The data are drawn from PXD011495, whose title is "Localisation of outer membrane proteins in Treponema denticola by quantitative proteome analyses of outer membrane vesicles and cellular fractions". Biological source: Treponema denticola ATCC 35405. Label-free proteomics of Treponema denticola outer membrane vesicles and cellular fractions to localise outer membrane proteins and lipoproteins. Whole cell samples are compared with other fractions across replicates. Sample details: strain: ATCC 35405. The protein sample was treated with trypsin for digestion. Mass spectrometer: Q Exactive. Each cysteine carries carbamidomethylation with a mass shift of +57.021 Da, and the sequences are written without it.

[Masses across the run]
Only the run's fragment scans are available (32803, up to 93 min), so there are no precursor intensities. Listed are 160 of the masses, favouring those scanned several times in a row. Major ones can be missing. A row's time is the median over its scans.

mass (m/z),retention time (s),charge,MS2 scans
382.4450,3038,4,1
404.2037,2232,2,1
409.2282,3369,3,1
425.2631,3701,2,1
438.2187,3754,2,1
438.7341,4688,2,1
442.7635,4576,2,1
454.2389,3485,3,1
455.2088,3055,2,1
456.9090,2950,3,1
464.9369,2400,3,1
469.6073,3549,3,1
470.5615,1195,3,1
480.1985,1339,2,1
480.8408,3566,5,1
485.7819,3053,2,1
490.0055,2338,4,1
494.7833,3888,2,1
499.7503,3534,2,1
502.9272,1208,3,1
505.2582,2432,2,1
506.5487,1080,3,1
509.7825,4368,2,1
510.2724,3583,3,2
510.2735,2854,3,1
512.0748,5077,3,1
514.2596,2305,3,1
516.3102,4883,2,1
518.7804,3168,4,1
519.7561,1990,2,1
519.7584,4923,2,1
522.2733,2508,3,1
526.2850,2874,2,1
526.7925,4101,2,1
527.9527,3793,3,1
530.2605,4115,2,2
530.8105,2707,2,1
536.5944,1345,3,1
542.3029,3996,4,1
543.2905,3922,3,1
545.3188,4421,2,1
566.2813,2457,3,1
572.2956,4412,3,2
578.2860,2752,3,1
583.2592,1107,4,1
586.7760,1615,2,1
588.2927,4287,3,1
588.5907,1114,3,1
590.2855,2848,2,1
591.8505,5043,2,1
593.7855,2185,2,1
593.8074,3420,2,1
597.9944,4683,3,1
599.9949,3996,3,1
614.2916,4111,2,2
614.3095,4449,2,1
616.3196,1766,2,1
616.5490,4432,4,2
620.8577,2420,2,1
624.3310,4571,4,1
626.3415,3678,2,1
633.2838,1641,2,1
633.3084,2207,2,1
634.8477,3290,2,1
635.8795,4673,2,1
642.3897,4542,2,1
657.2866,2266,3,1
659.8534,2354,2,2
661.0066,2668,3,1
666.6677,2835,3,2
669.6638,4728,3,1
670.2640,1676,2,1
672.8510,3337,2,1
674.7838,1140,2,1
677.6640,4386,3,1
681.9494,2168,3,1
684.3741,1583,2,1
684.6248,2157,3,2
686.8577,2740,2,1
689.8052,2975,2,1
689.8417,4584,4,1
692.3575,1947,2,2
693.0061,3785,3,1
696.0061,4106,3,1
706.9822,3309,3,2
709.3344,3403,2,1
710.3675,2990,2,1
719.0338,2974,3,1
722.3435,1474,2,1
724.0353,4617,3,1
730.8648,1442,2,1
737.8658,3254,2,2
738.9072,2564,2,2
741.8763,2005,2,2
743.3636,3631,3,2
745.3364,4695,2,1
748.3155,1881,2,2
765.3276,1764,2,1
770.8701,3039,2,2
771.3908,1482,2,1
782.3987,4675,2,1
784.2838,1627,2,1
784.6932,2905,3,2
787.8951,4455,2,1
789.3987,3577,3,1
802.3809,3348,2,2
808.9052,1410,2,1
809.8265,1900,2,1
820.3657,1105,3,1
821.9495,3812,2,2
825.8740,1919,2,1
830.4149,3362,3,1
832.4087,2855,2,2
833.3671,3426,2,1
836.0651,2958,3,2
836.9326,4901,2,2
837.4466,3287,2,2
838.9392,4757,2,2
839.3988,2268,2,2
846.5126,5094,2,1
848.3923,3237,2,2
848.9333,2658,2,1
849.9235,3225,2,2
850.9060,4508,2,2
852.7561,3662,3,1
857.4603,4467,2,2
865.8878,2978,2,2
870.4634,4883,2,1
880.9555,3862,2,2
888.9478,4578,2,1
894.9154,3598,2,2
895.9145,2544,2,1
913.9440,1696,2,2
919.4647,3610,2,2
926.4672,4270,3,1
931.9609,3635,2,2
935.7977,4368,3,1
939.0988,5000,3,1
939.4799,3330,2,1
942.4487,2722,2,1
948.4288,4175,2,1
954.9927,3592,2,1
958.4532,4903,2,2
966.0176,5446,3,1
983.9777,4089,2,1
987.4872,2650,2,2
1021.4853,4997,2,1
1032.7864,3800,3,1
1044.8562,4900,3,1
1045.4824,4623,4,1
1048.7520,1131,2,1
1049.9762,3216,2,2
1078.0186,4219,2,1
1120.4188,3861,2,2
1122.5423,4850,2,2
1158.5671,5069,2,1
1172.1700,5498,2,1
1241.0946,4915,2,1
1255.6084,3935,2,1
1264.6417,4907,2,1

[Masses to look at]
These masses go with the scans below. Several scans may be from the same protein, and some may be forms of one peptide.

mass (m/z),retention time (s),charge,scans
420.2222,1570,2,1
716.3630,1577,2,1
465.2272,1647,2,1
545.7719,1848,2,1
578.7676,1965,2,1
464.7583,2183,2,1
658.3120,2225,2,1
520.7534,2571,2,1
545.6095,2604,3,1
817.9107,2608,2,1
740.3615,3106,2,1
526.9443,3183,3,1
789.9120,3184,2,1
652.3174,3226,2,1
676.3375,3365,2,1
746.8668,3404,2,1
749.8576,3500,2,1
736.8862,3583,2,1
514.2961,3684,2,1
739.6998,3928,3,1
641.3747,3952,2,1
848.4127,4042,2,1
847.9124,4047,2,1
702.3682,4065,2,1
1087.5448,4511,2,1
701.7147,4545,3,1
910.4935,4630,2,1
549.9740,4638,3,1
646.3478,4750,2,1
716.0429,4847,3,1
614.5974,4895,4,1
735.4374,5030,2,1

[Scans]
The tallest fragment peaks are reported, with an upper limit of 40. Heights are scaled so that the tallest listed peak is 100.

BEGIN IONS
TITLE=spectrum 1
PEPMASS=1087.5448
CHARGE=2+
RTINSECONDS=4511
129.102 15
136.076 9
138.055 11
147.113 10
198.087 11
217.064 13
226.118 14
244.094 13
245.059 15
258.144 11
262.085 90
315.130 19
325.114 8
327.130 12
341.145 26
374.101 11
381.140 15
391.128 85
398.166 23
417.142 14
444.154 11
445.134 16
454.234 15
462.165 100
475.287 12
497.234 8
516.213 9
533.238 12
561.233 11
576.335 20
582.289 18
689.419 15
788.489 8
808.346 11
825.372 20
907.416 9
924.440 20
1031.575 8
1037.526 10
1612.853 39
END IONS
Match: M[Oxidation]NEAVPQDLQNEVITSLQK picked at isotope +1
How sure: 99%
Other candidates: nothing close
Fragment matches:
129.10,y1-18
147.11,y1
198.09,b2-64
226.12,int PQ
244.09,int NE
245.06,b2-17
258.14,y2-17
262.09,b2
315.13,int NEA
327.13,b3-64
341.15,int PQD
374.10,b3-17
391.13,b3
398.17,b4-64
444.15,b4-18
445.13,b4-17
462.17,b4
475.29,y4
497.23,b5-64
533.24,a5
561.23,b5
576.34,y5
582.29,int PQDLQ
689.42,y6
788.49,y7
1031.58,y9
1612.85,y14

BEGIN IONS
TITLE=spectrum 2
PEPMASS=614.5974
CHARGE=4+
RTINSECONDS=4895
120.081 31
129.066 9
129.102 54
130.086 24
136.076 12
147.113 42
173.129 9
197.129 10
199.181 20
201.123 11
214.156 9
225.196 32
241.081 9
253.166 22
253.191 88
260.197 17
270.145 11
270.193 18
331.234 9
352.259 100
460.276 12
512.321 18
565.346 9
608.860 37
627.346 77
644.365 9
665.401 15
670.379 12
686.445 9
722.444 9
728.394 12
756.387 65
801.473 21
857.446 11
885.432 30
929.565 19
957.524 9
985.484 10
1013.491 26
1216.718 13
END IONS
Match: IRIEDEEQLISSLKDLIEAIK
How sure: 99%
Other candidates: nothing close
Fragment matches:
129.10,y1-18
130.09,y1-17
147.11,y1
173.13,int IS-28
201.12,int IS
253.17,b2-17
260.20,y2
270.19,b2
331.23,y3
460.28,y4
512.32,b4
565.35,y10^2
608.86,y11^2
627.35,b5
665.40,y12^2
686.45,y6
728.39,a6
756.39,b6
801.47,y7
885.43,b7
929.57,y8
1013.49,b8
1216.72,y11

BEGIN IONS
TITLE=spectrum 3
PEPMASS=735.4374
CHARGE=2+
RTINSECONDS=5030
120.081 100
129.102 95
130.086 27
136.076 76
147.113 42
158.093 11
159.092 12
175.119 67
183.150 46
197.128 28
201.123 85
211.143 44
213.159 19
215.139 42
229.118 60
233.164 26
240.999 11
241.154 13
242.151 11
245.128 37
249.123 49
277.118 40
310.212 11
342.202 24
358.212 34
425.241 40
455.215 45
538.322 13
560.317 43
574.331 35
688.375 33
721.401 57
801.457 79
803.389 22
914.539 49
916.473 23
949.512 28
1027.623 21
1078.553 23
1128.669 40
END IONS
Match: DIITLLIQGAGISR
How sure: 99%
Other candidates: nothing close
Fragment matches:
158.09,y1-17
175.12,y1
197.13,int IT-18
201.12,a2
215.14,int IT
229.12,b2
242.15,int IQ
245.13,y2-17
342.20,b3
358.21,y3-17
425.24,b4-18
538.32,b5-18
560.32,y6
688.38,y7
801.46,y8
914.54,y9
1027.62,y10
1128.67,y11

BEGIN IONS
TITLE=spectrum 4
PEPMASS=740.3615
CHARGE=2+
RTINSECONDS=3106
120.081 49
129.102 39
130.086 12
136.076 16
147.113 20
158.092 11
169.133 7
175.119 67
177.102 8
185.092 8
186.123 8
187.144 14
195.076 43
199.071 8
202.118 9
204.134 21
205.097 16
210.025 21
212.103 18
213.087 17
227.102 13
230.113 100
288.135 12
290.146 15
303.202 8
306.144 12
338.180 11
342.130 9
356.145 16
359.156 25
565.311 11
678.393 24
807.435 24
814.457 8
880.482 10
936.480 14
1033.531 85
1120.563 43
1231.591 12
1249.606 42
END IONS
Match: TQESPEELNLYR picked at isotope +1
How sure: 99%
Other candidates: nothing close
Fragment matches:
136.08,immonium Y
158.09,y1-17
175.12,y1
185.09,int SP
202.12,a2
212.10,b2-18
213.09,b2-17
227.10,int PE
230.11,b2
338.18,y2
342.13,b3-17
356.15,int PEE
359.16,b3
565.31,y4
678.39,y5
807.44,y6
936.48,y7
1033.53,y8
1120.56,y9
1231.59,y10-18
1249.61,y10

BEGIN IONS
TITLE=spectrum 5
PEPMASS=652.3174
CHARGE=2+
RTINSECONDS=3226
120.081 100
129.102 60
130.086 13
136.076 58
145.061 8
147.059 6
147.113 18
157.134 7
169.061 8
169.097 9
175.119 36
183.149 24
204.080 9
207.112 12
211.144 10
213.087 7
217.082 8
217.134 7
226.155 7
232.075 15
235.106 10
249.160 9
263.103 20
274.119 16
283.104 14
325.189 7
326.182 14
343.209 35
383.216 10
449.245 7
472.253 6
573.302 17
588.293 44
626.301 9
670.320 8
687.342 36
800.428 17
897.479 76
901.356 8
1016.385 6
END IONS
Match: GSFDPLNTEPAR
How sure: 99%
Other candidates: nothing close
Fragment matches:
120.08,immonium F
145.06,b2
169.10,int PA
175.12,y1
183.15,int PL-28
207.11,int SF-28
211.14,int PL
213.09,int DP
235.11,int SF
263.10,int FD
274.12,b3-18
325.19,int PLN
326.18,y3-17
343.21,y3
449.25,y8^2
472.25,y4
573.30,y5
670.32,y6-17
687.34,y6
800.43,y7
897.48,y8

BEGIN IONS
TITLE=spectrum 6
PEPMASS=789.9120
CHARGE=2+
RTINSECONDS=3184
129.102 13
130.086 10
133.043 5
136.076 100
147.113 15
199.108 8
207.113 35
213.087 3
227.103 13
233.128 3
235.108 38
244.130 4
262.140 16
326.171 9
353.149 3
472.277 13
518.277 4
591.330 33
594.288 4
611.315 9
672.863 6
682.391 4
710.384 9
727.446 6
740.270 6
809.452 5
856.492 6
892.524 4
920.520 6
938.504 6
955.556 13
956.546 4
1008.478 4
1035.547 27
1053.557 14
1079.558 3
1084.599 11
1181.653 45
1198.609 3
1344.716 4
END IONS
Match: YAYPEVERVPLDK
How sure: 99%
Other candidates: nothing close
Fragment matches:
129.10,y1-18
130.09,y1-17
136.08,immonium Y
147.11,y1
199.11,int PE-28
207.11,a2
227.10,int PE
235.11,b2
244.13,y2-18
262.14,y2
326.17,int PEV
472.28,y4
591.33,y10^2
594.29,b10-17^2
611.32,int PEVER
672.86,y11^2
710.38,int PEVERV
727.45,y6
856.49,y7
955.56,y8
1008.48,b8
1084.60,y9
1181.65,y10
1344.72,y11

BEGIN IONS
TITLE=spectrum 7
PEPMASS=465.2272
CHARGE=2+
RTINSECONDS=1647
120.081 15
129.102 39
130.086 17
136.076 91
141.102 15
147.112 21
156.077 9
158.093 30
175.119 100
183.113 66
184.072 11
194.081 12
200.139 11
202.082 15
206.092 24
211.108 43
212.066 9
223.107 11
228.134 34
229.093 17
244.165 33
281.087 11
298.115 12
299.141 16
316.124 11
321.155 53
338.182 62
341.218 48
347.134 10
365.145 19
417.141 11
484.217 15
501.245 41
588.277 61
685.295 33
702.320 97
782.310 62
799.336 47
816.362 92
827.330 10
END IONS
Match: LNNSYYR
How sure: 99%
Other candidates: nothing close
Fragment matches:
136.08,immonium Y
158.09,y1-17
175.12,y1
184.07,int NS-18
200.14,a2
202.08,int NS
211.11,b2-17
228.13,b2
229.09,int NN
298.12,int NNS-18
316.12,int NNS
321.16,y2-17
338.18,y2
347.13,int NSY-18
365.15,int NSY
484.22,y3-17
501.25,y3
588.28,y4
685.30,y5-17
702.32,y5
799.34,y6-17
816.36,y6

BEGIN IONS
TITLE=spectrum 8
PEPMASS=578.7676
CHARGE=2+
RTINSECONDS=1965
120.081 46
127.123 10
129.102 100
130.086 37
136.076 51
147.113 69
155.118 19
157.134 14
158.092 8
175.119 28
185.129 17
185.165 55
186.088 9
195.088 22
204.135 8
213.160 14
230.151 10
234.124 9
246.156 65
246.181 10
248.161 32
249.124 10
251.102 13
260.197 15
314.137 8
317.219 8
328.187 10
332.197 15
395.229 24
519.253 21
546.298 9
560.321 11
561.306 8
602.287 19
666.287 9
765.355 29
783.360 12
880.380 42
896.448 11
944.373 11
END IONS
Match: LVDYM[Oxidation]GTDAR
How sure: 99%
Other candidates: nothing close
Fragment matches:
136.08,immonium Y
158.09,y1-17
175.12,y1
185.17,a2
213.16,b2
246.16,y2
328.19,b3
519.25,y5
602.29,y6-64
666.29,y6
765.36,y7-64
880.38,y8-64
944.37,y8

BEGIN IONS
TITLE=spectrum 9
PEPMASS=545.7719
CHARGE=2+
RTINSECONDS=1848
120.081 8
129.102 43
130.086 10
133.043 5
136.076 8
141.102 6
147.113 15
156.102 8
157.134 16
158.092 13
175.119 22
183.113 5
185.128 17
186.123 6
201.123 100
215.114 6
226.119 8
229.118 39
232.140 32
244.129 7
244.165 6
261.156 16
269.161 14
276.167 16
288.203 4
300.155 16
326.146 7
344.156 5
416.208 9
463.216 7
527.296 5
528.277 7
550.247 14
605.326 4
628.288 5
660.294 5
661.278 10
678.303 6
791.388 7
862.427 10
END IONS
Match: DIALQSSDNK
How sure: 99%
Other candidates: nothing close
Fragment matches:
129.10,y1-18
130.09,y1-17
147.11,y1
157.13,int IA-28
185.13,int IA
201.12,a2
229.12,b2
244.13,y2-17
261.16,y2
300.16,b3
463.22,y4
550.25,y5
660.29,y6-18
661.28,y6-17
678.30,y6
791.39,y7
862.43,y8

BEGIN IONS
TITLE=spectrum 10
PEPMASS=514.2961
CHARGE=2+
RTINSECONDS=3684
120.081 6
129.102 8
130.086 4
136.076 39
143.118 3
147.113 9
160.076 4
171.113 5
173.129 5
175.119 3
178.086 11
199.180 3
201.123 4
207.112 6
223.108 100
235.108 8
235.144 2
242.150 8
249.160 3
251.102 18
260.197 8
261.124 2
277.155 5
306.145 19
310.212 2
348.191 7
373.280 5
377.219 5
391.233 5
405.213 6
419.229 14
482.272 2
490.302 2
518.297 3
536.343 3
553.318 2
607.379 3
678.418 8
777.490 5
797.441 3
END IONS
Match: SYVAAYLIK
How sure: 99%
Other candidates: nothing close
Fragment matches:
129.10,y1-18
130.09,y1-17
136.08,immonium Y
143.12,int VA-28
147.11,y1
171.11,int VA
207.11,int AY-28
223.11,a2
235.11,int AY
242.15,int VAA
249.16,int YL-28
251.10,b2
260.20,y2
277.16,int YL
306.15,int AAY
348.19,int AYL
373.28,y3
405.21,int YVAA
419.23,int AAYL
536.34,y4
607.38,y5
678.42,y6
777.49,y7

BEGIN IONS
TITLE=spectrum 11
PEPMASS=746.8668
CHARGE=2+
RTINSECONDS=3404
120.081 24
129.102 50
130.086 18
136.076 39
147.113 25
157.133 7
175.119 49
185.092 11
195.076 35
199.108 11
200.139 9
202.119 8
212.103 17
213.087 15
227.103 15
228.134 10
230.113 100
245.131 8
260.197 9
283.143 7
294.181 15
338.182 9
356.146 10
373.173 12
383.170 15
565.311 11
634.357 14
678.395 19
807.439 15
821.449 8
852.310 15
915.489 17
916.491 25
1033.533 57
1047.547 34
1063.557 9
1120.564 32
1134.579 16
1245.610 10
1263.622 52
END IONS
Match: TQE[Methyl]SPEELNLYR
How sure: 90%
Other candidates: nothing close
Fragment matches:
136.08,immonium Y
175.12,y1
185.09,int SP
199.11,int PE-28
200.14,int LN-28
202.12,a2
212.10,b2-18
213.09,b2-17
227.10,int PE
228.13,int LN
230.11,b2
338.18,y2
356.15,b3-17
373.17,b3
565.31,y4
678.40,y5
807.44,y6
1033.53,y8
1120.56,y9
1245.61,y10-18
1263.62,y10

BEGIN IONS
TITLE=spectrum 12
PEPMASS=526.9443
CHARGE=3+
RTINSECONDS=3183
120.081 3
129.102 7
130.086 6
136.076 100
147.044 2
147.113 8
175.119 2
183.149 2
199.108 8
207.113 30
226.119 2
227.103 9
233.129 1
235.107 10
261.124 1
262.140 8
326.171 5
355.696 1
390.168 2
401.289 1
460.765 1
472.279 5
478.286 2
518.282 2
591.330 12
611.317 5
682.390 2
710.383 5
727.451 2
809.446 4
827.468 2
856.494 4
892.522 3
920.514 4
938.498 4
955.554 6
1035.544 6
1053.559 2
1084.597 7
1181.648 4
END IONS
The same neutral mass as scan 6, in a different charge state and at about the same time. The peaks in common include that scan's y2, y4, y6, y7, y8, y9, y10 and y10^2.
Match: YAYPEVERVPLDK
How sure: 99%
Other candidates: nothing close
Fragment matches:
129.10,y1-18
130.09,y1-17
136.08,immonium Y
147.11,y1
199.11,int PE-28
207.11,a2
227.10,int PE
233.13,int YP-28
235.11,b2
261.12,int YP
262.14,y2
326.17,int PEV
390.17,int YPE
472.28,y4
478.29,y8^2
591.33,y10^2
611.32,int PEVER
710.38,int PEVERV
727.45,y6
856.49,y7
955.55,y8
1084.60,y9
1181.65,y10

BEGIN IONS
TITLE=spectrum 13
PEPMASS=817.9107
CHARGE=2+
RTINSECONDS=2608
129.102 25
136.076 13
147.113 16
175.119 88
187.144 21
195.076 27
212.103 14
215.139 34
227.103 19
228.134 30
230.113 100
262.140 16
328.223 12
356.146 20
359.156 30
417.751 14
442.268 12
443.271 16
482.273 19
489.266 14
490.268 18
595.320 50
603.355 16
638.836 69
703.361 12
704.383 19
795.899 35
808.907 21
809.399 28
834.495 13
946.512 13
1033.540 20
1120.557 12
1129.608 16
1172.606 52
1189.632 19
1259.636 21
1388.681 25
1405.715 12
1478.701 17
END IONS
Compared with scan 11, the neutral mass is about 142.09 Da heavier. Recurring here: scan 11's b2 and y1. Moved by the same mass: that scan's y10 to 1405.72 (y11 here).
Match: TQESPEELNLYRR
How sure: 99%
Other candidates: nothing close
Fragment matches:
136.08,immonium Y
175.12,y1
212.10,b2-18
227.10,int PE
228.13,int LN
230.11,b2
356.15,int PEE
359.16,b3
417.75,y6^2
482.27,y7^2
595.32,y9^2
638.84,y10^2
703.36,y11^2
704.38,y5-17
808.91,precursor-18^2
809.40,precursor-17^2
834.50,y6
946.51,y7-17
1172.61,y9-17
1189.63,y9
1259.64,y10-17
1388.68,y11-17
1405.72,y11

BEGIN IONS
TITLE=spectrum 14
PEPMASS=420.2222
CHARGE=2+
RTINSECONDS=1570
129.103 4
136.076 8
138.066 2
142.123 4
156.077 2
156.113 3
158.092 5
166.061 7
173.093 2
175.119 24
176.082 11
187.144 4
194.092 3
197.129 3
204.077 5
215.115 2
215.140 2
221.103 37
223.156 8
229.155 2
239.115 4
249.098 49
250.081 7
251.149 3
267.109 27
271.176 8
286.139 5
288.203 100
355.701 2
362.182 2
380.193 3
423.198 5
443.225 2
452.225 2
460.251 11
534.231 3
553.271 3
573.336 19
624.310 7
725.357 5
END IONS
Match: EHIGDIR
How sure: 99%
Other candidates: nothing close
Fragment matches:
158.09,y1-17
175.12,y1
223.16,int HI-28
239.12,a2
249.10,b2-18
251.15,int HI
267.11,b2
271.18,y2-17
286.14,int IGD
288.20,y2
355.70,y6^2
362.18,b3-18
380.19,b3
423.20,int HIGD
443.23,y4-17
460.25,y4
534.23,b5-18
573.34,y5

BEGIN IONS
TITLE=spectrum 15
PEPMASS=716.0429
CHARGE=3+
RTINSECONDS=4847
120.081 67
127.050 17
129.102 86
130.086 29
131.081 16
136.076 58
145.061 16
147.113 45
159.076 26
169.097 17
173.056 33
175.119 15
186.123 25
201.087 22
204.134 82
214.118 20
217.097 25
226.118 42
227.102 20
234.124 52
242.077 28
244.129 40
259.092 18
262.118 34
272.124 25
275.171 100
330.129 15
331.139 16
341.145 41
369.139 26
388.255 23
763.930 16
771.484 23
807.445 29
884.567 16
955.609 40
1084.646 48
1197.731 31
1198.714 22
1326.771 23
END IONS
Match: N[Deamidated]GVNFSAEELEAIRNLIAGK
How sure: 98%
Other candidates: nothing close
Fragment matches:
120.08,immonium F
129.10,y1-18
130.09,y1-17
131.08,int SA-28
145.06,a2
147.11,y1
159.08,int SA
173.06,b2
186.12,y2-18
201.09,int AE
204.13,y2
214.12,int VN
234.12,int NF-28
244.13,a3
259.09,int EE
262.12,int NF
272.12,b3
275.17,y3
330.13,int AEE
369.14,b4-17
388.26,y4
763.93,y14^2
771.48,y7
807.45,y15^2
884.57,y8
955.61,y9
1084.65,y10
1197.73,y11
1326.77,y12

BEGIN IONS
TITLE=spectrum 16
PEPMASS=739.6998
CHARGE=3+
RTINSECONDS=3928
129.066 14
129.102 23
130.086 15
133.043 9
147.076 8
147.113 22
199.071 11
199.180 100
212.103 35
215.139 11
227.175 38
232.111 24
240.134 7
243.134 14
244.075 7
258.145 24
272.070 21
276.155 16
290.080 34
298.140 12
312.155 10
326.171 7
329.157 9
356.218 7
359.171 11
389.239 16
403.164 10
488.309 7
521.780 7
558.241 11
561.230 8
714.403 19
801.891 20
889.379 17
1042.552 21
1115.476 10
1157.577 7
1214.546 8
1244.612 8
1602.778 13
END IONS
Match: no reliable match

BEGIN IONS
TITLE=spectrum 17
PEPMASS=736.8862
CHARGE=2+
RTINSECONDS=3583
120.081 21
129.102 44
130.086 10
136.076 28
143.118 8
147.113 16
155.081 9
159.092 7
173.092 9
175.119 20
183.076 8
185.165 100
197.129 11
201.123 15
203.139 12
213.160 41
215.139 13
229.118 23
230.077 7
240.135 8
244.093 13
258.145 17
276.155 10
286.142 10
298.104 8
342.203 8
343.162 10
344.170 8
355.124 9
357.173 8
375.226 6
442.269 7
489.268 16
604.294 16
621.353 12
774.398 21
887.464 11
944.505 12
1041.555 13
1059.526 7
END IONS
Match: LVEADGLGIDNVEK picked at isotope +1
How sure: 99%
Other candidates: nothing close
Fragment matches:
129.10,y1-18
130.09,y1-17
147.11,y1
185.17,a2
201.12,int VE-28
213.16,b2
229.12,int VE
230.08,int DN
244.09,int ADG
258.15,y2-18
276.16,y2
286.14,int DGL
342.20,b3
343.16,int IDN
375.23,y3
489.27,y4
604.29,y5
774.40,y7
944.51,y9
1059.53,y10

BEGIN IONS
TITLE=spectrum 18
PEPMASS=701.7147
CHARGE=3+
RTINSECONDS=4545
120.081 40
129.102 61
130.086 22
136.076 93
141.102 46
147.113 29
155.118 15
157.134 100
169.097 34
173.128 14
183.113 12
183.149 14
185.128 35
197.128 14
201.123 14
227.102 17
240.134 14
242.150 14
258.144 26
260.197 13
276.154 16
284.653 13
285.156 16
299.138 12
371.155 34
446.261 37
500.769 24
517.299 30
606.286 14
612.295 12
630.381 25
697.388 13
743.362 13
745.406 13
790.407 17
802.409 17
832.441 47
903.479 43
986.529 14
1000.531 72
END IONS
Match: AIGDGKFTITVPASDLAGLEK
How sure: 99%
Other candidates: nothing close
Fragment matches:
120.08,immonium F
129.10,y1-18
130.09,y1-17
141.10,int PA-28
147.11,y1
157.13,a2
169.10,int PA
173.13,int TV-28
183.11,int TV-18
185.13,b2
197.13,int VP
201.12,int TV
242.15,b3
258.14,y2-18
276.15,y2
371.16,int PASD
446.26,y4
500.77,y10^2
517.30,y5
630.38,y6
745.41,y7
790.41,b8
832.44,y8
986.53,b10-18
1000.53,y10

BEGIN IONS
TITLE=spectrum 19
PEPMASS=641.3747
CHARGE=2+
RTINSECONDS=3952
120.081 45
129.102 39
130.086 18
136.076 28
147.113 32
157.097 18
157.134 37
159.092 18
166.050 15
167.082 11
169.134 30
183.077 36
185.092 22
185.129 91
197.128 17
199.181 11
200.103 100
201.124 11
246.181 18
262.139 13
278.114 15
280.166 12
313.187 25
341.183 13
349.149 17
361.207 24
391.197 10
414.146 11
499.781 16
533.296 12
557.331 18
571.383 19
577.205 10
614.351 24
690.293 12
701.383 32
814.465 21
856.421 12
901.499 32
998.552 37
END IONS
Match: LAVPSLSGPVVDK
How sure: 99%
Other candidates: nothing close
Fragment matches:
129.10,y1-18
130.09,y1-17
147.11,y1
157.10,int PS-28
157.13,a2
167.08,int PS-18
169.13,int VP-28
185.09,int PS
185.13,b2
197.13,int VP
201.12,int SL
262.14,y2
341.18,int SGPV
361.21,y3
499.78,y10^2
557.33,y5
614.35,y6
701.38,y7
814.47,y8
901.50,y9
998.55,y10

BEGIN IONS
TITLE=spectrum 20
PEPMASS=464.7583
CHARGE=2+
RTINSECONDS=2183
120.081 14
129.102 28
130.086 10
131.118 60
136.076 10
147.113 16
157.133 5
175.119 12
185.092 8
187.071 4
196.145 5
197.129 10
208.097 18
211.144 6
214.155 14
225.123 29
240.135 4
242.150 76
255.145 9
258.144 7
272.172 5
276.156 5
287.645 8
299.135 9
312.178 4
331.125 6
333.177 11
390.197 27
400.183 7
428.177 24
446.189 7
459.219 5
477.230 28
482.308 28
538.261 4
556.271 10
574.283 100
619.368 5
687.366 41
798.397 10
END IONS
Match: LQLPSGGEK
How sure: 99%
Other candidates: nothing close
Fragment matches:
129.10,y1-18
130.09,y1-17
147.11,y1
185.09,int PS
187.07,int GE
211.14,int LP
214.16,a2
225.12,b2-17
242.15,b2
258.14,y2-18
276.16,y2
287.65,y6^2
299.14,int PSGG
331.13,int SGGE
333.18,y3
390.20,y4
428.18,int PSGGE
459.22,y5-18
477.23,y5
556.27,y6-18
574.28,y6
687.37,y7
798.40,y8-17

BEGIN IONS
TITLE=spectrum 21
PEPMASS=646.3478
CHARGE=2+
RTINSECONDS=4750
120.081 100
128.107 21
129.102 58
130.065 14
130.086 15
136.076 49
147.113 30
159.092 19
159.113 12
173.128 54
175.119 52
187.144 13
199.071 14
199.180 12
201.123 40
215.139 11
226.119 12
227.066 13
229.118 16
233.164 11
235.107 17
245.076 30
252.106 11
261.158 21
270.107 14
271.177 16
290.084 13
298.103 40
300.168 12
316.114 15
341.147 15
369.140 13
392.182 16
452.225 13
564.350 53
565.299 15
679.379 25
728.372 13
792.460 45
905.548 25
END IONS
Match: EDAALIDYLLR
How sure: 99%
Other candidates: nothing close
Fragment matches:
136.08,immonium Y
175.12,y1
227.07,b2-18
245.08,b2
271.18,y2-17
298.10,b3-18
316.11,b3
369.14,b4-18
392.18,int IDY
564.35,y4
679.38,y5
792.46,y6
905.55,y7

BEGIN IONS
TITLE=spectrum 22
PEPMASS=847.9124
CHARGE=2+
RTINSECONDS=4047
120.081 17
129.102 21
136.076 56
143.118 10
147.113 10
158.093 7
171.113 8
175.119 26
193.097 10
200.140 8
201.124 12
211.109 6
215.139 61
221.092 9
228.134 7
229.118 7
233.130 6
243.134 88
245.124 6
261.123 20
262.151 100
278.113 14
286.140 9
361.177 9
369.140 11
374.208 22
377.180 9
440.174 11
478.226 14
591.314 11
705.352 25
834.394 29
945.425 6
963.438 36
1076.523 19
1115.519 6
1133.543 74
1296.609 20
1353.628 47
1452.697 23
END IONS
Match: IEVGYGLEENLTDSR
How sure: 99%
Other candidates: nothing close
Fragment matches:
136.08,immonium Y
143.12,int GL-28
158.09,y1-17
171.11,int GL
175.12,y1
193.10,int GY-28
200.14,int NL-28
201.12,int EV-28
211.11,int EV-18
215.14,a2
221.09,int GY
228.13,int NL
229.12,int EV
243.13,b2
245.12,y2-17
262.15,y2
278.11,int GYG
286.14,int EVG
377.18,y3
478.23,y4
591.31,y5
705.35,y6
834.39,y7
945.43,y8-18
963.44,y8
1076.52,y9
1133.54,y10
1296.61,y11
1353.63,y12
1452.70,y13

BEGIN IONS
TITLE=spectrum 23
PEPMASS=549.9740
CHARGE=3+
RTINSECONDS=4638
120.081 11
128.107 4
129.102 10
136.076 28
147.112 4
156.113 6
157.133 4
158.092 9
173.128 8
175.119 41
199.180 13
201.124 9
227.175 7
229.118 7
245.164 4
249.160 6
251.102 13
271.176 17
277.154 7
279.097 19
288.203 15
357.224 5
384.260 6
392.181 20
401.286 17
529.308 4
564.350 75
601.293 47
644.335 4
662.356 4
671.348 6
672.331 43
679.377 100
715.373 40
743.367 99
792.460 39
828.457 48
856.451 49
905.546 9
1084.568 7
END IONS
Relative to scan 21, this peptide measures about 356.22 Da heavier. The peaks in common include scan 21's y1, y4, y5, y6 and y7. Shifted by that mass: that scan's b2 to 601.29 (b5 here), b3 to 672.33 (b6 here).
Match: TVREDAALIDYLLR
How sure: 99%
Other candidates: nothing close
Fragment matches:
136.08,immonium Y
158.09,y1-17
173.13,a2
175.12,y1
199.18,int LI-28
201.12,b2
227.18,int LI
229.12,int ID
249.16,int YL-28
251.10,int DY-28
271.18,y2-17
277.15,int YL
279.10,int DY
288.20,y2
357.22,b3
384.26,y3-17
392.18,int IDY
401.29,y3
564.35,y4
601.29,b5
644.34,a6
662.36,y5-17
672.33,b6
679.38,y5
715.37,a7
743.37,b7
792.46,y6
828.46,a8
856.45,b8
905.55,y7
1084.57,b10

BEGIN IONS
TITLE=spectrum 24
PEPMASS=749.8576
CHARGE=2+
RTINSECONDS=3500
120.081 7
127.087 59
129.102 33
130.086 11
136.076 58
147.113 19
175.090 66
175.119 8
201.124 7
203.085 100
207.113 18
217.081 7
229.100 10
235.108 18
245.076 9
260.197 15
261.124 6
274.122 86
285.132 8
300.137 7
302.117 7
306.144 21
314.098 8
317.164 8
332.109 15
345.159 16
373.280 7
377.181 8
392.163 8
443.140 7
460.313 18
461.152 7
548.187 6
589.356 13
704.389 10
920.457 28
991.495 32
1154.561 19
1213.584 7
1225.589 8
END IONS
Match: AMAAYASEDESLLK
How sure: 99%
Other candidates: nothing close
Fragment matches:
129.10,y1-18
130.09,y1-17
136.08,immonium Y
147.11,y1
175.09,a2
201.12,int SL
203.09,b2
207.11,int AY-28
217.08,int SE
235.11,int AY
245.08,int ED
260.20,y2
274.12,b3
306.14,int AAY
314.10,int SED-18
317.16,a4
332.11,int SED
345.16,b4
373.28,y3
377.18,int AAYA
460.31,y4
461.15,int SEDE
589.36,y5
704.39,y6
920.46,y8
991.50,y9
1154.56,y10
1225.59,y11

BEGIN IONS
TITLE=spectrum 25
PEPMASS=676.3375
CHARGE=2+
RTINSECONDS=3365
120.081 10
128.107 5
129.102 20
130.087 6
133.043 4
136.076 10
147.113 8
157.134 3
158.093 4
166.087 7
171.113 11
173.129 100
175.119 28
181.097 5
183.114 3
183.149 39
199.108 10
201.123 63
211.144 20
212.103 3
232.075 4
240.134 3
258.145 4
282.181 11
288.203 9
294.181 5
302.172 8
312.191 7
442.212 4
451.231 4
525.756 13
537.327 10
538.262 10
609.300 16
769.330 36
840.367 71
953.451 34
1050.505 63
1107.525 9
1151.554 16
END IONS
Match: TVTPLACASFER
How sure: 99%
Other candidates: nothing close
Fragment matches:
120.08,immonium F
133.04,immonium C(cam)
158.09,y1-17
171.11,int TP-28
173.13,a2
175.12,y1
181.10,int TP-18
183.11,b2-18
183.15,int PL-28
199.11,int TP
201.12,b2
211.14,int PL
232.08,int AC
282.18,int PLA
294.18,int TPL-18
302.17,b3
312.19,int TPL
442.21,int PLAC
451.23,y3
525.76,y9^2
538.26,y4
609.30,y5
769.33,y6
840.37,y7
953.45,y8
1050.51,y9
1151.55,y10

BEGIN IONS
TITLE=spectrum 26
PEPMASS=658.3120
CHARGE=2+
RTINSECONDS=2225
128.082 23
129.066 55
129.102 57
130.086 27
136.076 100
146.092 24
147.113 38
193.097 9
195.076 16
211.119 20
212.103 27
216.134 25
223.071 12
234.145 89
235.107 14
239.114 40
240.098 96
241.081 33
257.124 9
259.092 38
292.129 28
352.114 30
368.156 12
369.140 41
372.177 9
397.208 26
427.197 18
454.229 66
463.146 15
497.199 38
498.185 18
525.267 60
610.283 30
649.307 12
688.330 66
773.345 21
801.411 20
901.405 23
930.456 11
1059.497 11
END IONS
Match: QQEEIYAGYSK
How sure: 99%
Other candidates: nothing close
Fragment matches:
129.07,int AG
129.10,y1-18
130.09,y1-17
136.08,immonium Y
147.11,y1
216.13,y2-18
234.15,y2
235.11,int YA
239.11,b2-18
240.10,b2-17
241.08,int EE-18
257.12,b2
259.09,int EE
292.13,int YAG
368.16,b3-18
369.14,b3-17
372.18,int EEI
397.21,y3
454.23,y4
497.20,b4-18
498.19,b4-17
525.27,y5
610.28,b5-18
649.31,precursor-18^2
688.33,y6
773.35,b6-18
801.41,y7
901.41,b8-18
930.46,y8
1059.50,y9

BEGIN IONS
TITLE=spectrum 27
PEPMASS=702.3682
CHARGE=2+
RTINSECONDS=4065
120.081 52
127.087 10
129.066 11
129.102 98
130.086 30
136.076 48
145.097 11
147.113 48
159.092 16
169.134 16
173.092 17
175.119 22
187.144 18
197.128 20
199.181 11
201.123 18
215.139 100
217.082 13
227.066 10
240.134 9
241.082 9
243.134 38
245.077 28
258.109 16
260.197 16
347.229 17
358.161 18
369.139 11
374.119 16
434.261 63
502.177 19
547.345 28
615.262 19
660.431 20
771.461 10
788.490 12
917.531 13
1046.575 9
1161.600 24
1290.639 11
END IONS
Match: IEDEEQLISSLK
How sure: 99%
Other candidates: nothing close
Fragment matches:
129.10,y1-18
130.09,y1-17
147.11,y1
201.12,int IS
215.14,a2
217.08,int ED-28
227.07,int ED-18
243.13,b2
245.08,int ED
258.11,int EQ
260.20,y2
347.23,y3
358.16,b3
374.12,int EDE
434.26,y4
502.18,int DEEQ
547.35,y5
660.43,y6
771.46,y7-17
788.49,y7
917.53,y8
1046.58,y9
1161.60,y10
1290.64,y11

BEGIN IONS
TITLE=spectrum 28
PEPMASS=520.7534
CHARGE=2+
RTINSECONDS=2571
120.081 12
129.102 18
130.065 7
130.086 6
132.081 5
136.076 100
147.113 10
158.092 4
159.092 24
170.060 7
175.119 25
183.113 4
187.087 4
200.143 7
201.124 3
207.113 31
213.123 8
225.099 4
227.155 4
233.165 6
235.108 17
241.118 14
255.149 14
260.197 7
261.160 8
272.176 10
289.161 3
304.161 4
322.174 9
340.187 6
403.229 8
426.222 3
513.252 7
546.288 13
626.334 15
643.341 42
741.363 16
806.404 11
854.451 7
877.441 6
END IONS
Relative to scan 6, this peptide measures about 538.32 Da lighter. Recurring here: scan 6's b2. Shifted by that mass, divided by the ion's charge: that scan's y9 to 546.29 (y4 here), y10 to 643.34 (y5 here), y10^2 to 322.17 (y5^2 here), y11 to 806.40 (y6 here).
Match: YAYPE[Methyl]VER
How sure: 90%
Other candidates: nothing close
Fragment matches:
136.08,immonium Y
158.09,y1-17
175.12,y1
207.11,a2
213.12,int PE[Methyl]-28
235.11,b2
241.12,int PE[Methyl]
304.16,y2
322.17,y5^2
340.19,int PE[Methyl]V
403.23,y3
546.29,y4
643.34,y5
806.40,y6
877.44,y7

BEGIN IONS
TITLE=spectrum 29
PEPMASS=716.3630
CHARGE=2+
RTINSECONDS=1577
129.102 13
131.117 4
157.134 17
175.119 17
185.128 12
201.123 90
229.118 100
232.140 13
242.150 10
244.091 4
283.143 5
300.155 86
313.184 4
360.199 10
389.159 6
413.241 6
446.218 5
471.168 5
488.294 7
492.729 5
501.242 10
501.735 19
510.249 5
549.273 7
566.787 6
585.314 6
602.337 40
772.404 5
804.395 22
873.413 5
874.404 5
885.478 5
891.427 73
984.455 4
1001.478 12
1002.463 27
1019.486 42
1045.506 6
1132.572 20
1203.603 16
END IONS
Relative to scan 9, this peptide measures about 341.18 Da heavier. Recurring here: that scan's b2 and b3. Shifted by that mass: scan 9's y1 to 488.29 (y4 here), y2 to 602.34 (y5 here), y4 to 804.40 (y7 here), y5 to 891.43 (y8 here), y6 to 1019.49 (y9 here).
Match: DIALQSSDNKQGR
How sure: 99%
Other candidates: nothing close
Fragment matches:
157.13,int IA-28
175.12,y1
185.13,int IA
201.12,a2
229.12,b2
232.14,y2
242.15,int LQ
300.16,b3
360.20,y3
413.24,b4
446.22,y8^2
488.29,y4
501.24,y9-18^2
501.74,y9-17^2
510.25,y9^2
566.79,y10^2
585.31,y5-17
602.34,y5
804.40,y7
873.41,y8-18
874.40,y8-17
891.43,y8
1001.48,y9-18
1002.46,y9-17
1019.49,y9
1132.57,y10
1203.60,y11

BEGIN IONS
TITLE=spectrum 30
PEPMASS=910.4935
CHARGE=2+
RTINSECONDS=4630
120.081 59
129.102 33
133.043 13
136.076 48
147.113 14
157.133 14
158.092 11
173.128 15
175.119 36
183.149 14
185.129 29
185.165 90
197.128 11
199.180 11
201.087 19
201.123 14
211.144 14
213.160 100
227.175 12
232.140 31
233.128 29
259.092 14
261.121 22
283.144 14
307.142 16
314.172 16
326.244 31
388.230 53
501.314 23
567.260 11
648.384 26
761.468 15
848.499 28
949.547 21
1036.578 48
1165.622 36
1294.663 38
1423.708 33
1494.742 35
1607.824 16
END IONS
Match: VILAEEESTSLFIGVGR
How sure: 99%
Other candidates: nothing close
Fragment matches:
120.08,immonium F
157.13,int LA-28
158.09,y1-17
173.13,int SL-28
175.12,y1
185.13,int LA
185.17,a2
199.18,int IL-28
201.09,int AE
201.12,int SL
213.16,b2
227.18,int IL
232.14,y2
259.09,int EE
314.17,int LAE
326.24,b3
388.23,y4
501.31,y5
648.38,y6
761.47,y7
848.50,y8
949.55,y9
1036.58,y10
1165.62,y11
1294.66,y12
1423.71,y13
1494.74,y14
1607.82,y15

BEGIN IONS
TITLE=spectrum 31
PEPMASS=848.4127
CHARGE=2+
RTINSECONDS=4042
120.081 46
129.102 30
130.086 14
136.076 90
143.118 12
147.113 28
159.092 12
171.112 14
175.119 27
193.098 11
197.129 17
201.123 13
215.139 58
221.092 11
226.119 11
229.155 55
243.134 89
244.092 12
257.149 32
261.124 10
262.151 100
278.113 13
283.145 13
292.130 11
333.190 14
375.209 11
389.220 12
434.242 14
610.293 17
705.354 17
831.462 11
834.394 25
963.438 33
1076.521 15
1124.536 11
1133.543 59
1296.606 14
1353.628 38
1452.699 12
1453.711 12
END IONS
Match: IEVGYGLEENLTDSR picked at isotope +1
How sure: 90%
Other candidates: nothing close
Fragment matches:
136.08,immonium Y
143.12,int GL-28
171.11,int GL
175.12,y1
193.10,int GY-28
215.14,a2
221.09,int GY
243.13,b2
244.09,int EN
262.15,y2
278.11,int GYG
705.35,y6
834.39,y7
963.44,y8
1076.52,y9
1133.54,y10
1296.61,y11
1353.63,y12
1452.70,y13
1453.71,y13 iso1

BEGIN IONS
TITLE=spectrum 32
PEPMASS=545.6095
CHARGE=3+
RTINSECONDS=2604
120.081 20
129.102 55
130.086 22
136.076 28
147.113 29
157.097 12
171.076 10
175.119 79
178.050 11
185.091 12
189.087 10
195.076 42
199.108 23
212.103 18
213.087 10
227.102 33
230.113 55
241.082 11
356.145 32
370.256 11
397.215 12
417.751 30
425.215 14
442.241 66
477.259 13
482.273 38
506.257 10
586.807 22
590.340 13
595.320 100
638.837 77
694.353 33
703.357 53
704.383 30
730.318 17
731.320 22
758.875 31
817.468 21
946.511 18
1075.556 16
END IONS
The same neutral mass as scan 13, in a different charge state and at about the same time. Recurring here: scan 13's b2, y1, y6^2, y7^2, y9^2, y10^2 and y11^2.
Match: TQESPEELNLYRR
How sure: 99%
Other candidates: nothing close
Fragment matches:
136.08,immonium Y
157.10,int SP-28
175.12,y1
185.09,int SP
199.11,int PE-28
212.10,b2-18
213.09,b2-17
227.10,int PE
230.11,b2
356.15,int PEE
417.75,y6^2
477.26,y3-17
482.27,y7^2
586.81,y9-17^2
590.34,y4-17
595.32,y9^2
638.84,y10^2
694.35,y11-18^2
703.36,y11^2
704.38,y5-17
758.88,y12-17^2
817.47,y6-17
946.51,y7-17
1075.56,y8-17

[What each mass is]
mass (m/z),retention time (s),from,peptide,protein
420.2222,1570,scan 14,EHIGDIR,DbpA RNA binding domain protein (Q73K25)
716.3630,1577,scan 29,DIALQSSDNKQGR,thyX
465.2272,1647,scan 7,LNNSYYR,DbpA RNA binding domain protein (Q73K25)
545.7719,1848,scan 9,DIALQSSDNK,thyX
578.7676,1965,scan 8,LVDYM[Oxidation]GTDAR,thyX
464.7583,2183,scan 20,LQLPSGGEK,"Lipoprotein, putative (Q73NT0)"
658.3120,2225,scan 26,QQEEIYAGYSK,thyX
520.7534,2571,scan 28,YAYPE[Methyl]VER,"Lipoprotein, putative (Q73NT0)"
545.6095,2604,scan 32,TQESPEELNLYRR,DbpA RNA binding domain protein (Q73K25)
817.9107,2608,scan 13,TQESPEELNLYRR,DbpA RNA binding domain protein (Q73K25)
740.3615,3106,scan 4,TQESPEELNLYR picked at isotope +1,DbpA RNA binding domain protein (Q73K25)
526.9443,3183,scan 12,YAYPEVERVPLDK,"Lipoprotein, putative (Q73NT0)"
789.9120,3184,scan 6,YAYPEVERVPLDK,"Lipoprotein, putative (Q73NT0)"
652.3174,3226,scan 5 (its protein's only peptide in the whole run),GSFDPLNTEPAR,nadD (rests on one peptide)
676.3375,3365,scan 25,TVTPLACASFER,thyX
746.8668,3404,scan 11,TQE[Methyl]SPEELNLYR,DbpA RNA binding domain protein (Q73K25)
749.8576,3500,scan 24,AMAAYASEDESLLK,TPM domain-containing protein (Q73P43)
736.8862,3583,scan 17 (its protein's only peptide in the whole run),LVEADGLGIDNVEK picked at isotope +1,nadD (rests on one peptide)
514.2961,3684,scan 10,SYVAAYLIK,DbpA RNA binding domain protein (Q73K25)
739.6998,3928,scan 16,unknown,-
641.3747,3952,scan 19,LAVPSLSGPVVDK,TPM domain-containing protein (Q73P43)
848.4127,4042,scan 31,IEVGYGLEENLTDSR picked at isotope +1,TPM domain-containing protein (Q73P43)
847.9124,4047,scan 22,IEVGYGLEENLTDSR,TPM domain-containing protein (Q73P43)
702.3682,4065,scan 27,IEDEEQLISSLK,DbpA RNA binding domain protein (Q73K25)
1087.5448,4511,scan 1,M[Oxidation]NEAVPQDLQNEVITSLQK picked at isotope +1,thyX
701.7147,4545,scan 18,AIGDGKFTITVPASDLAGLEK,"Lipoprotein, putative (Q73NT0)"
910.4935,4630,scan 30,VILAEEESTSLFIGVGR,DbpA RNA binding domain protein (Q73K25)
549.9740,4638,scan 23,TVREDAALIDYLLR,thyX
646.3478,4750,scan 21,EDAALIDYLLR,thyX
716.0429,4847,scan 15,N[Deamidated]GVNFSAEELEAIRNLIAGK,thyX
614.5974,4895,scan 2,IRIEDEEQLISSLKDLIEAIK,DbpA RNA binding domain protein (Q73K25)
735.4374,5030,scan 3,DIITLLIQGAGISR,DbpA RNA binding domain protein (Q73K25)

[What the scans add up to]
- Scans 1, 8, 9, 15, 21, 23, 25, 26 and 29: 9 peptides of Flavin-dependent thymidylate synthase (thyX, Q73QY2). These scans cover residues 15-24, 39-52, 107-149, 210-221 and 225-244 of its 266 residues.
- Scans 2, 3, 4, 7, 10, 11, 13, 14, 27, 30 and 32: 9 peptides of DbpA RNA binding domain protein (TDE_2592, Q73K25). These scans cover residues 5-38, 50-58, 93-109, 117-137 and 159-165 of its 208 residues.
- Scans 5 and 17: 2 peptides of Probable nicotinate-nucleotide adenylyltransferase (nadD, Q73LW5). These scans cover residues 139-150 and 283-296 of its 407 residues.
- Scans 6, 12, 18, 20 and 28: 4 peptides of Lipoprotein, putative (TDE_1072, Q73NT0). These scans cover residues 790-802, 809-817 and 823-843 of its 871 residues.
- Scans 19, 22, 24 and 31: 3 peptides of TPM domain-containing protein (TDE_0956, Q73P43). These scans cover residues 26-38, 113-127 and 155-168 of its 264 residues.